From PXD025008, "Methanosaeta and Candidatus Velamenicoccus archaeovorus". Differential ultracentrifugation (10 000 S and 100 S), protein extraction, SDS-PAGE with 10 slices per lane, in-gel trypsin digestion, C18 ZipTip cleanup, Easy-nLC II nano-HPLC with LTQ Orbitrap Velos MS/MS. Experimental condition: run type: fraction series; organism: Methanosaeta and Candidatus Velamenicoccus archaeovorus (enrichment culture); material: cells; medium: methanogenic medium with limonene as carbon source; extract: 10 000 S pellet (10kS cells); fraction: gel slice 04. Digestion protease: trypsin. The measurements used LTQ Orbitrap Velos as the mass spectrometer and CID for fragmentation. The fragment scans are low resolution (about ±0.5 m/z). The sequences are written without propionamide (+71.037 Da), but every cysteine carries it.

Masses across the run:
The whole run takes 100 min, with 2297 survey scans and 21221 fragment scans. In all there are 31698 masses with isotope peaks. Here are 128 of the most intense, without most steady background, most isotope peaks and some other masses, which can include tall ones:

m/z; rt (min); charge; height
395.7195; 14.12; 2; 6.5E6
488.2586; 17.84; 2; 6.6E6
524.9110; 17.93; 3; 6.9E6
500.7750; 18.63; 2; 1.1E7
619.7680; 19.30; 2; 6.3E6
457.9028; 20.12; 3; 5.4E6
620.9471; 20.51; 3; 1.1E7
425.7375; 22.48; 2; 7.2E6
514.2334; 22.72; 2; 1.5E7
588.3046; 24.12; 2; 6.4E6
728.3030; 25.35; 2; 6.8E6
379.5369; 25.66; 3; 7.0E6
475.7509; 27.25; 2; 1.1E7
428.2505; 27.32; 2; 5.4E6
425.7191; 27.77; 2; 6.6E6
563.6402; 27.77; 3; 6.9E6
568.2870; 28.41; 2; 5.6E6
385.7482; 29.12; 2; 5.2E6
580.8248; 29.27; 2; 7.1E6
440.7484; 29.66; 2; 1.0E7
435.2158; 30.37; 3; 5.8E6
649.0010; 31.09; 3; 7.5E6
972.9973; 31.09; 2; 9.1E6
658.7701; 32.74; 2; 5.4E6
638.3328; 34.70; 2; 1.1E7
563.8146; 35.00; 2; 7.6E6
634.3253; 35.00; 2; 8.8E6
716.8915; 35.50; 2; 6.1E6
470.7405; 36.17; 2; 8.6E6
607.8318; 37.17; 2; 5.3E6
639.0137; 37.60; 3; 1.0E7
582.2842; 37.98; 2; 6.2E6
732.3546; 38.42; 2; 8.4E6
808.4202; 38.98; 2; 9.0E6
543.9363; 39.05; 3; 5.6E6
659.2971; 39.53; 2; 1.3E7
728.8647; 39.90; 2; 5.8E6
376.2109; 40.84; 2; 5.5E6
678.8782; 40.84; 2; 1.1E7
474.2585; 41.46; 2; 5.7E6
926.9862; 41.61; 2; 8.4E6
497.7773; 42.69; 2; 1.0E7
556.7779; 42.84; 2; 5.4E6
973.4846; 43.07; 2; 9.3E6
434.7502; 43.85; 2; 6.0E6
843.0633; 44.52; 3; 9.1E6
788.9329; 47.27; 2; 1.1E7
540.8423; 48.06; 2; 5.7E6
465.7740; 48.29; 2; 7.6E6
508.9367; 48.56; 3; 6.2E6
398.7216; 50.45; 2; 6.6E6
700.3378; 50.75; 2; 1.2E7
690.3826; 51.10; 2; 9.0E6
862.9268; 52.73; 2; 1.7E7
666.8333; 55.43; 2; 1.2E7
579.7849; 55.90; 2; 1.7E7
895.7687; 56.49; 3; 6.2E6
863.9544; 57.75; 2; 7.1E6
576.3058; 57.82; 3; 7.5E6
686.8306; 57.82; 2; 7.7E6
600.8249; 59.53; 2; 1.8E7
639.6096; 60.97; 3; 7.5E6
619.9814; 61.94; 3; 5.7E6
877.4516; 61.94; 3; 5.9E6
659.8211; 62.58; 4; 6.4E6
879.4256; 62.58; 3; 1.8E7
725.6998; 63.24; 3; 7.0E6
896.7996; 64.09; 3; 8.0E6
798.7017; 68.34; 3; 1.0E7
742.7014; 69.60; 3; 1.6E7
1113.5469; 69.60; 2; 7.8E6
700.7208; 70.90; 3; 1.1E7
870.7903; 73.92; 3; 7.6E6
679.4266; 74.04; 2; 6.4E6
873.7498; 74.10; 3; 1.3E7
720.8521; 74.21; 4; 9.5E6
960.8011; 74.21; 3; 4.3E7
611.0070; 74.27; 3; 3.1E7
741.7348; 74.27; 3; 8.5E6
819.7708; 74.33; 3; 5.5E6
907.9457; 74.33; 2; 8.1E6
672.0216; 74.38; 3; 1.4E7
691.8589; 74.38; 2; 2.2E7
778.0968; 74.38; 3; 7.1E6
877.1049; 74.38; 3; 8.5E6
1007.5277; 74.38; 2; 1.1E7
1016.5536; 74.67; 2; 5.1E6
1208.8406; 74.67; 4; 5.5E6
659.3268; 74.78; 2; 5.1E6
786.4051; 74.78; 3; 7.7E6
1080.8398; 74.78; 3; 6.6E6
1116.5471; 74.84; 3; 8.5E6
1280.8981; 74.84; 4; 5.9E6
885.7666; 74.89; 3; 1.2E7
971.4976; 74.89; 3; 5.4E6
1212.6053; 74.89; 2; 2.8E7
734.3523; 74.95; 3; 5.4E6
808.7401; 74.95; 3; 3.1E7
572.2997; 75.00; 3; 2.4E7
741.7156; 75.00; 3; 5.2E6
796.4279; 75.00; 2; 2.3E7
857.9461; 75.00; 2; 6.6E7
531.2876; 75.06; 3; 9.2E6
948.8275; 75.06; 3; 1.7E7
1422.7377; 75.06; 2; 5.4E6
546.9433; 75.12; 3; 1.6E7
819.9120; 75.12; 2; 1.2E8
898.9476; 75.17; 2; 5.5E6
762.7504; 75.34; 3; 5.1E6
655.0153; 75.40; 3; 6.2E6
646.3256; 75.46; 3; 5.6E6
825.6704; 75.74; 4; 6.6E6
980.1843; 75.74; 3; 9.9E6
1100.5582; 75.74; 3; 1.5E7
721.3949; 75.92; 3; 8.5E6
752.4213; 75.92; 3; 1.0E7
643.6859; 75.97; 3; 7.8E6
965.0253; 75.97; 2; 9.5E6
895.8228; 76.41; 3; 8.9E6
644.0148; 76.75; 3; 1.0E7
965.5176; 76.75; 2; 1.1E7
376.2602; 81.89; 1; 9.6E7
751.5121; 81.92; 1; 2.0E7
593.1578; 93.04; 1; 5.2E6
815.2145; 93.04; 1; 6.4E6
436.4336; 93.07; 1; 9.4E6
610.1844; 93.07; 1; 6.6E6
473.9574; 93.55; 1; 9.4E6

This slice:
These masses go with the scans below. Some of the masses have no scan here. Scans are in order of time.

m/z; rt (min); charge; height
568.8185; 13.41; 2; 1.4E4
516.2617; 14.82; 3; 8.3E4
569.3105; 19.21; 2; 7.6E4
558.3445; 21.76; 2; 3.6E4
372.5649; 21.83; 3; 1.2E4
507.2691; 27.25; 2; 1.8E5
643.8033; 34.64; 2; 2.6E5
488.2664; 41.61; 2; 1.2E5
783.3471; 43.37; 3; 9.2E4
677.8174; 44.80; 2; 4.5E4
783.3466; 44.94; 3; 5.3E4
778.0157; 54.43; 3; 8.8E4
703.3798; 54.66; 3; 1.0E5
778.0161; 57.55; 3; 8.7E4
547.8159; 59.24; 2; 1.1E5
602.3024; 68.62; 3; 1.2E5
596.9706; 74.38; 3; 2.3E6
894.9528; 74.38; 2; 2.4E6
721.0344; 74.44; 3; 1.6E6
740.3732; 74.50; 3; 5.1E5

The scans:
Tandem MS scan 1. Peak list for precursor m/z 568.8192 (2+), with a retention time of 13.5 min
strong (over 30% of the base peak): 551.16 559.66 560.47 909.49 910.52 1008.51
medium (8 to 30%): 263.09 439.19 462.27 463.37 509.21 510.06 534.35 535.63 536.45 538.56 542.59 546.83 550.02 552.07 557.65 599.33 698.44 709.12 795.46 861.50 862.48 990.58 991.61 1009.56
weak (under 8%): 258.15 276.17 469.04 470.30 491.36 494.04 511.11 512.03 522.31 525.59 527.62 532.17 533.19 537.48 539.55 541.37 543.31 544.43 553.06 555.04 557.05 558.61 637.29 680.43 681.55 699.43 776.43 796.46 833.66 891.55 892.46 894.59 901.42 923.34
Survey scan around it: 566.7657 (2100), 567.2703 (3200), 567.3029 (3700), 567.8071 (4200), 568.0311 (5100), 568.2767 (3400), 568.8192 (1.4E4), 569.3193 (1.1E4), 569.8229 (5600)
Shortlist: {"KVNGTVVYEK": "99%"}
Annotation:
258.15 → y2-H2O
276.17 → y2
439.19 → y3
559.66 → parent-H2O++
599.33 → b6
637.29 → y5
680.43 → b7-H2O
698.44 → b7
699.43 → b7 isotope
795.46 → y7
796.46 → y7 isotope
861.50 → b8
862.48 → b8 isotope
891.55 → y8-H2O
892.46 → y8-NH3
909.49 → y8
910.52 → y8 isotope
990.58 → b9
991.61 → b9 isotope
1008.51 → y9
1009.56 → y9 isotope

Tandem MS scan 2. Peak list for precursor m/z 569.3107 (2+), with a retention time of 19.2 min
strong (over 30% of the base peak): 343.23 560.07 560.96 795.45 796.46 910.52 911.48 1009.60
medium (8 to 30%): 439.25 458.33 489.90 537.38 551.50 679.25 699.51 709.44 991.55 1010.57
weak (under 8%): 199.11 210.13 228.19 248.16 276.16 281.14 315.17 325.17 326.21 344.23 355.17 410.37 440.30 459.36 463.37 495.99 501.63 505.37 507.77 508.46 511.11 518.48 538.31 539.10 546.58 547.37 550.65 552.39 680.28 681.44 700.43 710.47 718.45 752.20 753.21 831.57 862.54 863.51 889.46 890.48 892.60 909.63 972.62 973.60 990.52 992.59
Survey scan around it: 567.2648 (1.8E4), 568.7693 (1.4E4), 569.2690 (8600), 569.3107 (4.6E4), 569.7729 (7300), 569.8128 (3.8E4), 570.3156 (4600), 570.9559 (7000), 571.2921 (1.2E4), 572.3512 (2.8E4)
Relative to scan 1, the neutral mass is about 0.98 Da heavier. The peaks in common include scan 1's y2, y3 and y7.
Shortlist: {"KVN[Deamidated]GTVVYEK": "99%"}
Annotation:
210.13 → b2-H2O
228.19 → b2
276.16 → y2
315.17 → a3
325.17 → b3-H2O
343.23 → b3
439.25 → y3
538.31 → y4
560.07 → parent-H2O++
699.51 → b7
700.43 → b7 isotope
795.45 → y7
796.46 → y7 isotope
862.54 → b8
863.51 → b8 isotope
910.52 → y8
911.48 → y8 isotope
991.55 → b9
1009.60 → y9
1010.57 → y9 isotope

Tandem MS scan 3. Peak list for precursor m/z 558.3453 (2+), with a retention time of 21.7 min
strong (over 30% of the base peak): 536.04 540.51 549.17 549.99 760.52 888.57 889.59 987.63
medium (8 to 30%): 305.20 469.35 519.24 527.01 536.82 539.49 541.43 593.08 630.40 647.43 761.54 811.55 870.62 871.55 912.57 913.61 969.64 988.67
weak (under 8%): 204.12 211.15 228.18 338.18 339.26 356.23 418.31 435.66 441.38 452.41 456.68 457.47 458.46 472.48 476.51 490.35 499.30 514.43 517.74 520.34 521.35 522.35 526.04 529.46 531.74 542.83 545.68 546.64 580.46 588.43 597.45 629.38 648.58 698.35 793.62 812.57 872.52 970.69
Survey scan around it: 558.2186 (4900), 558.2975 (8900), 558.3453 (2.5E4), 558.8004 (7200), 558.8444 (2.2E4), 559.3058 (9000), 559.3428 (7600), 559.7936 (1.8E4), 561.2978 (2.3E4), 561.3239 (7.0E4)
Shortlist: {"KVQIQTLTGK": "99%"}
Annotation:
204.12 → y2
211.15 → b2-NH3
228.18 → b2
305.20 → y3
338.18 → b3-H2O
339.26 → b3-NH3
356.23 → b3
418.31 → y4
441.38 → a4
452.41 → b4-NH3
469.35 → b4
519.24 → y5
520.34 → y5 isotope
549.17 → parent-H2O++
580.46 → b5-NH3
597.45 → b5
629.38 → y6-H2O
630.40 → y6-NH3
647.43 → y6
648.58 → y6 isotope
698.35 → b6
760.52 → y7
761.54 → y7 isotope
793.62 → b7-H2O
811.55 → b7
812.57 → b7 isotope
870.62 → y8-H2O
871.55 → y8-NH3
872.52 → y8-NH3 isotope
888.57 → y8
889.59 → y8 isotope
912.57 → b8
913.61 → b8 isotope
969.64 → b9
987.63 → y9
988.67 → y9 isotope

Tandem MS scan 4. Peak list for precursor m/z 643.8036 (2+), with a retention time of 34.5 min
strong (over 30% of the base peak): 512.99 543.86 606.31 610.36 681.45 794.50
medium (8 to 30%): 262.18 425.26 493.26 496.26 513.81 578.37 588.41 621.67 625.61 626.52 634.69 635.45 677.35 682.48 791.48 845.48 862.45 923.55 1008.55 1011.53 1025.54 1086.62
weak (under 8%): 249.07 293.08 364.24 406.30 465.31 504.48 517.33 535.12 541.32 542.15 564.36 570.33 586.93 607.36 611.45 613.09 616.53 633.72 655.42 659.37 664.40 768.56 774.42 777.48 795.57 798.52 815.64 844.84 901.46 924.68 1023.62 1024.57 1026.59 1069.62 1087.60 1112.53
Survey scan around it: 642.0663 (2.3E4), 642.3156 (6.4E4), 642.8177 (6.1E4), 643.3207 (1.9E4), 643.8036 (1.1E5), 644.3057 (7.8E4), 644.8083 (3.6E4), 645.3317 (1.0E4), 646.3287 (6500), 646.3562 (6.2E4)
Shortlist: {"AEYEIANAYSR": "99%"}
Annotation:
262.18 → y2
364.24 → b3
425.26 → y3
465.31 → a4
493.26 → b4
496.26 → y4
543.86 → y9++
578.37 → a5
588.41 → b5-H2O
606.31 → b5
607.36 → b5 isotope
610.36 → y5
611.45 → y5 isotope
634.69 → parent-H2O++
659.37 → b6-H2O
664.40 → y6-NH3
677.35 → b6
681.45 → y6
682.48 → y6 isotope
774.42 → b7-NH3
777.48 → y7-NH3
791.48 → b7
794.50 → y7
795.57 → y7 isotope
845.48 → b8-NH3
862.45 → b8
923.55 → y8
924.68 → y8 isotope
1008.55 → b9-NH3
1025.54 → b9
1026.59 → b9 isotope
1069.62 → y9-NH3
1086.62 → y9
1087.60 → y9 isotope
1112.53 → b10

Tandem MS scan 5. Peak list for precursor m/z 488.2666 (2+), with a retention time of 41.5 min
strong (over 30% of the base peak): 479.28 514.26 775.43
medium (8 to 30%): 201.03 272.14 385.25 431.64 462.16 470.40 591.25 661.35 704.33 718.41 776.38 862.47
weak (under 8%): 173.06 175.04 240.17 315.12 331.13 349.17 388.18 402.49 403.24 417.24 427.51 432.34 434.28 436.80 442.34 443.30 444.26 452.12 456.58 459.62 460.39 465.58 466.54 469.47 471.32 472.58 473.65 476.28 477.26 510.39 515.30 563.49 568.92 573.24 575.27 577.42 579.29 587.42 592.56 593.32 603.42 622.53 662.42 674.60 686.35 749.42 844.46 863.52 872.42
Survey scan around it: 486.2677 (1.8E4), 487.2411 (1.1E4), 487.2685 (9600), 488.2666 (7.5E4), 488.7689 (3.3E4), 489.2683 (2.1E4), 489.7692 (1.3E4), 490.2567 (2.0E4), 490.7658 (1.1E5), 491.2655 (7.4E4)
Shortlist: {"LSGGFELPR": "99%"}
Annotation:
173.06 → a2
201.03 → b2
240.17 → b3-H2O
272.14 → y2
315.12 → b4
331.13 → y5++
385.25 → y3
388.18 → y7++
431.64 → y8++
444.26 → b5-H2O
462.16 → b5
479.28 → parent-H2O++
514.26 → y4
515.30 → y4 isotope
573.24 → b6-H2O
591.25 → b6
661.35 → y5
662.42 → y5 isotope
686.35 → b7-H2O
704.33 → b7
718.41 → y6
775.43 → y7
776.38 → y7 isotope
844.46 → y8-H2O
862.47 → y8
863.52 → y8 isotope

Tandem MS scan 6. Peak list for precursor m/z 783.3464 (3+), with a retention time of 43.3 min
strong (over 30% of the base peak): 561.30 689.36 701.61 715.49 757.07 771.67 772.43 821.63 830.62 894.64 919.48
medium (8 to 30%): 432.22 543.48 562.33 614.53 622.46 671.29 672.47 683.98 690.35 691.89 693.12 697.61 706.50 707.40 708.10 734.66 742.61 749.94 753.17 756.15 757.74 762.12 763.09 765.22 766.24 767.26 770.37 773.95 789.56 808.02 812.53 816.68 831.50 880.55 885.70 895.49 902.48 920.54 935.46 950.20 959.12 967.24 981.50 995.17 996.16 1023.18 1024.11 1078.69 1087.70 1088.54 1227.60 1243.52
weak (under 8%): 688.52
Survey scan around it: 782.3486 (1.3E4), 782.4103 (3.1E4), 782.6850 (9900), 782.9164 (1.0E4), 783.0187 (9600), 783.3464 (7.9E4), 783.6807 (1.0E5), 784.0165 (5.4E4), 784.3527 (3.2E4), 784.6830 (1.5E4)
Shortlist: {"IGEVHDGTATM[Oxidation]DWMVQEQER": "95%", "IGEVHDGTATMDWM[Oxidation]VQEQER": "5%"}
The site of the modification is ambiguous.
Annotation, taking the likeliest candidate:
432.22 → y3
561.30 → y4
562.33 → y4 isotope
622.46 → b12++
689.36 → y5
706.50 → b13-H2O++
715.49 → b13++
770.37 → y12++ or y6-H2O
830.62 → b15++
880.55 → b9
894.64 → b16++
902.48 → y7-NH3
919.48 → y7
920.54 → y7 isotope
959.12 → b17++
981.50 → b10
1023.18 → b18++
1087.70 → b19++
1243.52 → b12

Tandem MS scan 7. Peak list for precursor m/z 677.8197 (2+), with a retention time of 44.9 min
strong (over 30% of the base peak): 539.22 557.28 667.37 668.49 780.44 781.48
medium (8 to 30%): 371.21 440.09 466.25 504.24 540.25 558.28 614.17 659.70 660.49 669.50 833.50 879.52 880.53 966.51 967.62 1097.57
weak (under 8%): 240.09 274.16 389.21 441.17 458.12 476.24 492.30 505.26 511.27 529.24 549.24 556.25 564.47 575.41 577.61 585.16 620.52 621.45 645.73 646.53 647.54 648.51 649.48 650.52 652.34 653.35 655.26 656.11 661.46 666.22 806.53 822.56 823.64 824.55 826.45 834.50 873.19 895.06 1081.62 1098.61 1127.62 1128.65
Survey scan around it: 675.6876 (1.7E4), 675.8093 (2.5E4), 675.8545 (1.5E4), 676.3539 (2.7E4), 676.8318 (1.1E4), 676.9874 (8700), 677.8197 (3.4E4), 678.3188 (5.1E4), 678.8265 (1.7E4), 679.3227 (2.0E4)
Shortlist: {"EQMSVLYDDVR": "99%"}
Annotation:
240.09 → b2-H2O
274.16 → y2
371.21 → b3-H2O or y3-H2O
458.12 → b4-H2O
476.24 → b4
504.24 → y4
505.26 → y4 isotope
557.28 → b5-H2O
575.41 → b5
667.37 → y5
668.49 → y5 isotope
780.44 → y6
781.48 → y6 isotope
833.50 → b7-H2O
879.52 → y7
880.53 → y7 isotope
966.51 → y8 or b8
1081.62 → b9
1097.57 → y9
1098.61 → y9 isotope

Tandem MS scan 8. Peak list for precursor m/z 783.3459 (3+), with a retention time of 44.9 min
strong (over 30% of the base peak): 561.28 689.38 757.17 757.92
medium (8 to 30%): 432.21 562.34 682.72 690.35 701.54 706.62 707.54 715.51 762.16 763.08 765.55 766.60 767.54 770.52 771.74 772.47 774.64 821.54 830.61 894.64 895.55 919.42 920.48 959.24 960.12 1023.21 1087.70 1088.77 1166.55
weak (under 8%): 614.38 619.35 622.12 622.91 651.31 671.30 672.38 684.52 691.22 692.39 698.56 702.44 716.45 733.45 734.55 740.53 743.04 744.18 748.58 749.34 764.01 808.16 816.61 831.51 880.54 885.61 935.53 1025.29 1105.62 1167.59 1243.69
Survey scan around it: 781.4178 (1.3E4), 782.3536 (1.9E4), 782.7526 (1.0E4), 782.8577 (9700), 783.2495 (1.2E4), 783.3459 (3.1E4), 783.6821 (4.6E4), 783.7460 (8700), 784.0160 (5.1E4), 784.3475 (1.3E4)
The same precursor as scan 6, but 2 min later. The peaks in common include that scan's b16++, b17++, b18++, b19++, y3, y4, y5 and y7.
Shortlist: {"IGEVHDGTATM[Oxidation]DWMVQEQER": "98%"}
Annotation:
432.21 → y3
561.28 → y4
562.34 → y4 isotope
651.31 → b6
671.30 → y5-H2O
672.38 → y5-NH3
684.52 → y10++
689.38 → y5
715.51 → b13++
770.52 → y12++
830.61 → b15++
880.54 → b9
894.64 → b16++
919.42 → y7
920.48 → y7 isotope
959.24 → b17++
1023.21 → b18++
1087.70 → b19++
1105.62 → y8
1243.69 → b12

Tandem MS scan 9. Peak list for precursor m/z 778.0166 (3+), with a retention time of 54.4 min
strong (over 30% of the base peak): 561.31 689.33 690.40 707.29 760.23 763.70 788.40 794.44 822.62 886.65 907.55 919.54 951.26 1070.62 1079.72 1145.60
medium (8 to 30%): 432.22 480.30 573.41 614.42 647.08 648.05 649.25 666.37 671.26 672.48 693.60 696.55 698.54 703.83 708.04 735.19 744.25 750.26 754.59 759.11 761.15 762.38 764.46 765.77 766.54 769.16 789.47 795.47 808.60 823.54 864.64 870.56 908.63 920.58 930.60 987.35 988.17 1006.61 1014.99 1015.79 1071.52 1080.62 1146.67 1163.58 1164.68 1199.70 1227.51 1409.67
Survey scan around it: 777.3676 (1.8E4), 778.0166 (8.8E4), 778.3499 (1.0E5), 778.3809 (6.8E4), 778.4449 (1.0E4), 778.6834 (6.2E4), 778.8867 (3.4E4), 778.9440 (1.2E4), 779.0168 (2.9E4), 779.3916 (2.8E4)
Against scan 8, the neutral mass is about 15.99 Da lighter. Recurring here: that scan's y3, y4, y5 and y7. Shifted by that mass, divided by the ion's charge: scan 8's b12 to 1227.51, b13++ to 707.29, b15++ to 822.62, b16++ to 886.65, b17++ to 951.26.
Shortlist: {"IGEVHDGTATMDWMVQEQER": "99%"}
Annotation:
432.22 → y3
561.31 → y4
614.42 → b12++
689.33 → y5
690.40 → y5 isotope
698.54 → b13-H2O++
707.29 → b13++
762.38 → y12++
788.40 → y6
789.47 → y6 isotope
822.62 → b15++
886.65 → b16++
919.54 → y7
920.58 → y7 isotope
951.26 → b17++
1014.99 → b18++
1070.62 → b19-H2O++
1079.72 → b19++
1227.51 → b12

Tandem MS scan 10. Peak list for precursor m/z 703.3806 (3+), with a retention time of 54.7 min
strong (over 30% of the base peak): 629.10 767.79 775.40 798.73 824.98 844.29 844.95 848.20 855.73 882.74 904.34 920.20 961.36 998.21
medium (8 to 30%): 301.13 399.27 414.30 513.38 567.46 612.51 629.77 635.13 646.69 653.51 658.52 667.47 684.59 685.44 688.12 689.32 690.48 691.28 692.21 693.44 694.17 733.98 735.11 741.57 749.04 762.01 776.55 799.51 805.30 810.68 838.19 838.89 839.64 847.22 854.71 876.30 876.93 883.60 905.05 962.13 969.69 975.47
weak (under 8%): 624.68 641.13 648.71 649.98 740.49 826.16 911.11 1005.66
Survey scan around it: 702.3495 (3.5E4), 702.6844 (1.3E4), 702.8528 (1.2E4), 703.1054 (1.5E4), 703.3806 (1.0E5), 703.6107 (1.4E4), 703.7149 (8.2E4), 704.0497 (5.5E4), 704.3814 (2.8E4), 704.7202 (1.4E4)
Shortlist: {"LGVEIDNAYKTEYVVIPGK": "99%"}
Annotation:
301.13 → y3
399.27 → b4
414.30 → y4
513.38 → y5
567.46 → y10++
612.51 → y6
648.71 → y11++
667.47 → b12++
684.59 → y12++
741.57 → y13++
749.04 → b13++
775.40 → y7
776.55 → y7 isotope
798.73 → y14++ or b14++
848.20 → b15++
855.73 → y15++
904.34 → y8 or b16++
911.11 → y16-H2O++
920.20 → y16++
969.69 → y17++
975.47 → b9
998.21 → y18++
1005.66 → y9

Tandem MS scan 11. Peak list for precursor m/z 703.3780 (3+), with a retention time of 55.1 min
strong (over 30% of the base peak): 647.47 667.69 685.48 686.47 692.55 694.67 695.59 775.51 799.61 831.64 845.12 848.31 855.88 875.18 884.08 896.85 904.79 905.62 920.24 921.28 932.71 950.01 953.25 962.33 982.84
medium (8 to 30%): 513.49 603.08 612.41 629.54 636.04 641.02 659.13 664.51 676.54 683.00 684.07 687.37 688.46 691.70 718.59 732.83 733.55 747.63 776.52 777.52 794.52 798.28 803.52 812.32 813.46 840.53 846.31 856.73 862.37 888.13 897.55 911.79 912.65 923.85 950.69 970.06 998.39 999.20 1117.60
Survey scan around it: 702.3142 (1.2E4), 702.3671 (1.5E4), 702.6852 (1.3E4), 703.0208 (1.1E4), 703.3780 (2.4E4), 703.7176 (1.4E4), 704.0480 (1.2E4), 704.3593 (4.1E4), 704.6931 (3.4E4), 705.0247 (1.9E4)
Same precursor as scan 10 and at about the same time. The peaks in common include scan 10's b12++, b15++, y5, y6, y7, y15++, y16++ and y18++.
Shortlist: {"LGVEIDNAYKTEYVVIPGK": "95%"}
Annotation:
513.49 → y5
603.08 → b11++
612.41 → y6
667.69 → b12++
775.51 → y7
812.32 → b8
848.31 → b15++
855.88 → y15++
904.79 → b16++ or y8
920.24 → y16++
953.25 → b17++
998.39 → y18++

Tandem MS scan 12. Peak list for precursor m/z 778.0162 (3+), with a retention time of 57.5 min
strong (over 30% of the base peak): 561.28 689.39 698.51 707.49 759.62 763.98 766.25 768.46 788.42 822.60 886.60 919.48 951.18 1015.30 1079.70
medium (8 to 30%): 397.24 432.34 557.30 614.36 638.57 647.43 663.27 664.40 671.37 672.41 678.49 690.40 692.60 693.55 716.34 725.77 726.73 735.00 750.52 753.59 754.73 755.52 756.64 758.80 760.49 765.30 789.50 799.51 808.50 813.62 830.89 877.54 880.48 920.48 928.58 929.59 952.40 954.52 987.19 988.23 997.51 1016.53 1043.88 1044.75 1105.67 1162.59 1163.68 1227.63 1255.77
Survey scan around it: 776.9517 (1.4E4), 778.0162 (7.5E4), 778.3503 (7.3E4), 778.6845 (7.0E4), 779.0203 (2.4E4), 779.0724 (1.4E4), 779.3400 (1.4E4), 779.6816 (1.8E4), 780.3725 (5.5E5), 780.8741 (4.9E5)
Same precursor as scan 9, but 3 min later. Shared peaks include scan 9's b17++, b18++, b19++, y3, y4, y5, y6 and y7.
Shortlist: {"IGEVHDGTATMDWMVQEQER": "99%"}
Annotation:
432.34 → y3
561.28 → y4
614.36 → b12++
671.37 → y5-H2O
678.49 → y17+++
689.39 → y5
698.51 → b13-H2O++
707.49 → b13++
726.73 → y11++
763.98 → b14-H2O++
788.42 → y6
789.50 → y6 isotope
822.60 → b15++
877.54 → b16-H2O++
880.48 → b9
886.60 → b16++
919.48 → y7
920.48 → y7 isotope
951.18 → b17++
1015.30 → b18++
1079.70 → b19++
1105.67 → y8
1227.63 → b12

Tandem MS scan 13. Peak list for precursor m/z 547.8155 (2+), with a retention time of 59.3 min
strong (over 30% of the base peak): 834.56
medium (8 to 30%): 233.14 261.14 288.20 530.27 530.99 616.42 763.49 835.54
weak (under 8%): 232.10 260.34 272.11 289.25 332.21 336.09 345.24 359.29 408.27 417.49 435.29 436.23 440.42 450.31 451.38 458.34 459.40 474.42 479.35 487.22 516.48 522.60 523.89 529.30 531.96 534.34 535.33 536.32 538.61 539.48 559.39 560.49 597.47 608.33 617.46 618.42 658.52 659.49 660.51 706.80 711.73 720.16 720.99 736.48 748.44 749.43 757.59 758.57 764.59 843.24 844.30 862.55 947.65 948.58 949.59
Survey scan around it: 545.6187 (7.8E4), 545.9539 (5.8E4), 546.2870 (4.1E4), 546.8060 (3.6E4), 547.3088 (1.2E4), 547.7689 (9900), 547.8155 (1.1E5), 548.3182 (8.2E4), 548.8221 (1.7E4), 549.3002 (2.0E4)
Shortlist: {"FLAFEQVLK": "99%"}
Annotation:
233.14 → a2
260.34 → y2
261.14 → b2
332.21 → b3
479.35 → b4
616.42 → y5
617.46 → y5 isotope
763.49 → y6
764.59 → y6 isotope
834.56 → y7
947.65 → y8
948.58 → b8
949.59 → b8 isotope

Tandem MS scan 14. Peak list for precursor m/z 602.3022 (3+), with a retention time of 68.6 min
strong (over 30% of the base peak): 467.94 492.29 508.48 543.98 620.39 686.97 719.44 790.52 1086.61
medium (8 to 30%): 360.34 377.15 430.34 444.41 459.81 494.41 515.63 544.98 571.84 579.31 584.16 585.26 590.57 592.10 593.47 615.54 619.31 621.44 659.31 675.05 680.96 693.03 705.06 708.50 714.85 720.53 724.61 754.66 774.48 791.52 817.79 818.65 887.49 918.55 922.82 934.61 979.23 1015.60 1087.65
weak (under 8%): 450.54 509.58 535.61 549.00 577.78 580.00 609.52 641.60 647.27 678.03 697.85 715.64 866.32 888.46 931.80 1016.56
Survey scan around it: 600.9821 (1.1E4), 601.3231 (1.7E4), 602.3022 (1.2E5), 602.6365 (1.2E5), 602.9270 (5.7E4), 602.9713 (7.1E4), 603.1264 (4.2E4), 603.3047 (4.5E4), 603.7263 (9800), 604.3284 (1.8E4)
Shortlist: {"VALLDM[Oxidation]DLQAVQDMAR": "99%"}
Annotation:
360.34 → y6++ or y3-NH3
377.15 → y3
444.41 → b8++
459.81 → y8++
492.29 → y4
494.41 → b5-H2O
508.48 → b9++
543.98 → b10++
593.47 → b11++
620.39 → y5
621.44 → y5 isotope
647.27 → y11++
705.06 → y12++
714.85 → b13++
719.44 → y6
720.53 → y6 isotope
774.48 → b7
790.52 → y7
791.52 → y7 isotope
887.49 → b8
888.46 → b8 isotope
918.55 → y8
1015.60 → b9
1016.56 → b9 isotope
1086.61 → b10
1087.65 → b10 isotope

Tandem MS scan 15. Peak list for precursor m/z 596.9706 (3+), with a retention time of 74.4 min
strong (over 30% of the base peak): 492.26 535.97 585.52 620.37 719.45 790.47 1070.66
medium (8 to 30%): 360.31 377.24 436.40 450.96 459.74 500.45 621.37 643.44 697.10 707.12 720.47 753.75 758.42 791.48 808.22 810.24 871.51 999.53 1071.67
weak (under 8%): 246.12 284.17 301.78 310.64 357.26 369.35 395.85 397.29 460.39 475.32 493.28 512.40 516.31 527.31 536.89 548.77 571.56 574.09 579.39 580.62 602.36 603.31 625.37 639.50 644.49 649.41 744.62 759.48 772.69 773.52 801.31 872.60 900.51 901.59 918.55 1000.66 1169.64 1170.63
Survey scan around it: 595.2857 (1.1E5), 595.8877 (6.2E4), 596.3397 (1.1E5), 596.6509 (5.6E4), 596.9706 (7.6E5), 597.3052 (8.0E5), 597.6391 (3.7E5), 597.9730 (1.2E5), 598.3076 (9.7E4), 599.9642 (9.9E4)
Compared with scan 14, the neutral mass is about 15.99 Da lighter. The peaks in common include scan 14's y3, y4, y5, y6, y7, y8 and y8++. Shifted by that mass, divided by the ion's charge: scan 14's b7 to 758.42, b8 to 871.51, b8++ to 436.40, b9 to 999.53, b9++ to 500.45.
Shortlist: {"VALLDMDLQAVQDMAR": "99%"}
Annotation:
284.17 → b3
360.31 → y6++ or y3-NH3
369.35 → a4
377.24 → y3
395.85 → y7++
397.29 → b4
436.40 → b8++
450.96 → y8-H2O++
459.74 → y8++
475.32 → y4-NH3
492.26 → y4
493.28 → y4 isotope
500.45 → b9++
512.40 → b5
516.31 → y9++
535.97 → b10++
574.09 → y10++
585.52 → b11++
602.36 → y5-H2O
603.31 → y5-NH3
620.37 → y5
621.37 → y5 isotope
625.37 → b6-H2O
639.50 → y11++
643.44 → b6
644.49 → b6 isotope
649.41 → b12++
697.10 → y12++
707.12 → b13++
719.45 → y6
720.47 → y6 isotope
753.75 → y13++
758.42 → b7
759.48 → b7 isotope
773.52 → y7-NH3
790.47 → y7
791.48 → y7 isotope
808.22 → b15++
810.24 → y14++
871.51 → b8
872.60 → b8 isotope
900.51 → y8-H2O
918.55 → y8
999.53 → b9
1000.66 → b9 isotope
1070.66 → b10
1071.67 → b10 isotope
1169.64 → b11
1170.63 → b11 isotope

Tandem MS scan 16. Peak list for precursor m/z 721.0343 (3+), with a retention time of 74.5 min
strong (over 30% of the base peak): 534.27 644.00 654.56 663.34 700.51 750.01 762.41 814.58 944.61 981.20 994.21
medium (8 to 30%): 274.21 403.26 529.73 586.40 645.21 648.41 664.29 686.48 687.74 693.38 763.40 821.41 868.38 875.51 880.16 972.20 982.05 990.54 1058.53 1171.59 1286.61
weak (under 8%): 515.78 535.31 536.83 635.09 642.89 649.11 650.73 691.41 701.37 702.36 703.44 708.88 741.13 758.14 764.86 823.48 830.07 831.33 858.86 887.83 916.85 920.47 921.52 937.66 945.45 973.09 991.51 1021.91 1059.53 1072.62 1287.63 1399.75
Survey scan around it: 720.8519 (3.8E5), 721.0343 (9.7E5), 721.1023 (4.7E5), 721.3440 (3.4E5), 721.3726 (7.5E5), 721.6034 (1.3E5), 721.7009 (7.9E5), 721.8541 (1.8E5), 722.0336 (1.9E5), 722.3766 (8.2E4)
Shortlist: {"VDMVQDKELIDLVEMEVR": "99%"}
Annotation:
274.21 → y2
403.26 → y3
529.73 → b9++
534.27 → y4
535.31 → y4 isotope
586.40 → b10++
644.00 → b11++
663.34 → y5
664.29 → y5 isotope
691.41 → b12-H2O++
700.51 → b12++
750.01 → b13++
762.41 → y6
763.40 → y6 isotope
814.58 → b14++
858.86 → y14++
875.51 → y7
880.16 → b15++
944.61 → b16++
990.54 → y8
991.51 → y8 isotope
994.21 → b17++
1058.53 → b9
1059.53 → b9 isotope
1171.59 → b10
1286.61 → b11
1287.63 → b11 isotope
1399.75 → b12

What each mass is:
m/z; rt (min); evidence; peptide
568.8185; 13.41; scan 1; KVNGTVVYEK
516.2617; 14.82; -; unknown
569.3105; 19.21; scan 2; KVN[Deamidated]GTVVYEK
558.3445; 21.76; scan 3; KVQIQTLTGK
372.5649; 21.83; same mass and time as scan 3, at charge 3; KVQIQTLTGK
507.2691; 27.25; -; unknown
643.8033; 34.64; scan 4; AEYEIANAYSR
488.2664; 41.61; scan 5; LSGGFELPR
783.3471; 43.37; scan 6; IGEVHDGTATM[Oxidation]DWMVQEQER (site uncertain)
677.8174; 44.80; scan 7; EQMSVLYDDVR
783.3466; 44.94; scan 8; IGEVHDGTATM[Oxidation]DWMVQEQER
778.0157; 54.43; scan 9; IGEVHDGTATMDWMVQEQER
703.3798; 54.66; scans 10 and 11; LGVEIDNAYKTEYVVIPGK
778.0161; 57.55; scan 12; IGEVHDGTATMDWMVQEQER
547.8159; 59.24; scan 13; FLAFEQVLK
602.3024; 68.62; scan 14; VALLDM[Oxidation]DLQAVQDMAR
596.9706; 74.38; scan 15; VALLDMDLQAVQDMAR
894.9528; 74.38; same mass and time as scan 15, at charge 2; VALLDMDLQAVQDMAR
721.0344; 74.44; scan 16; VDMVQDKELIDLVEMEVR
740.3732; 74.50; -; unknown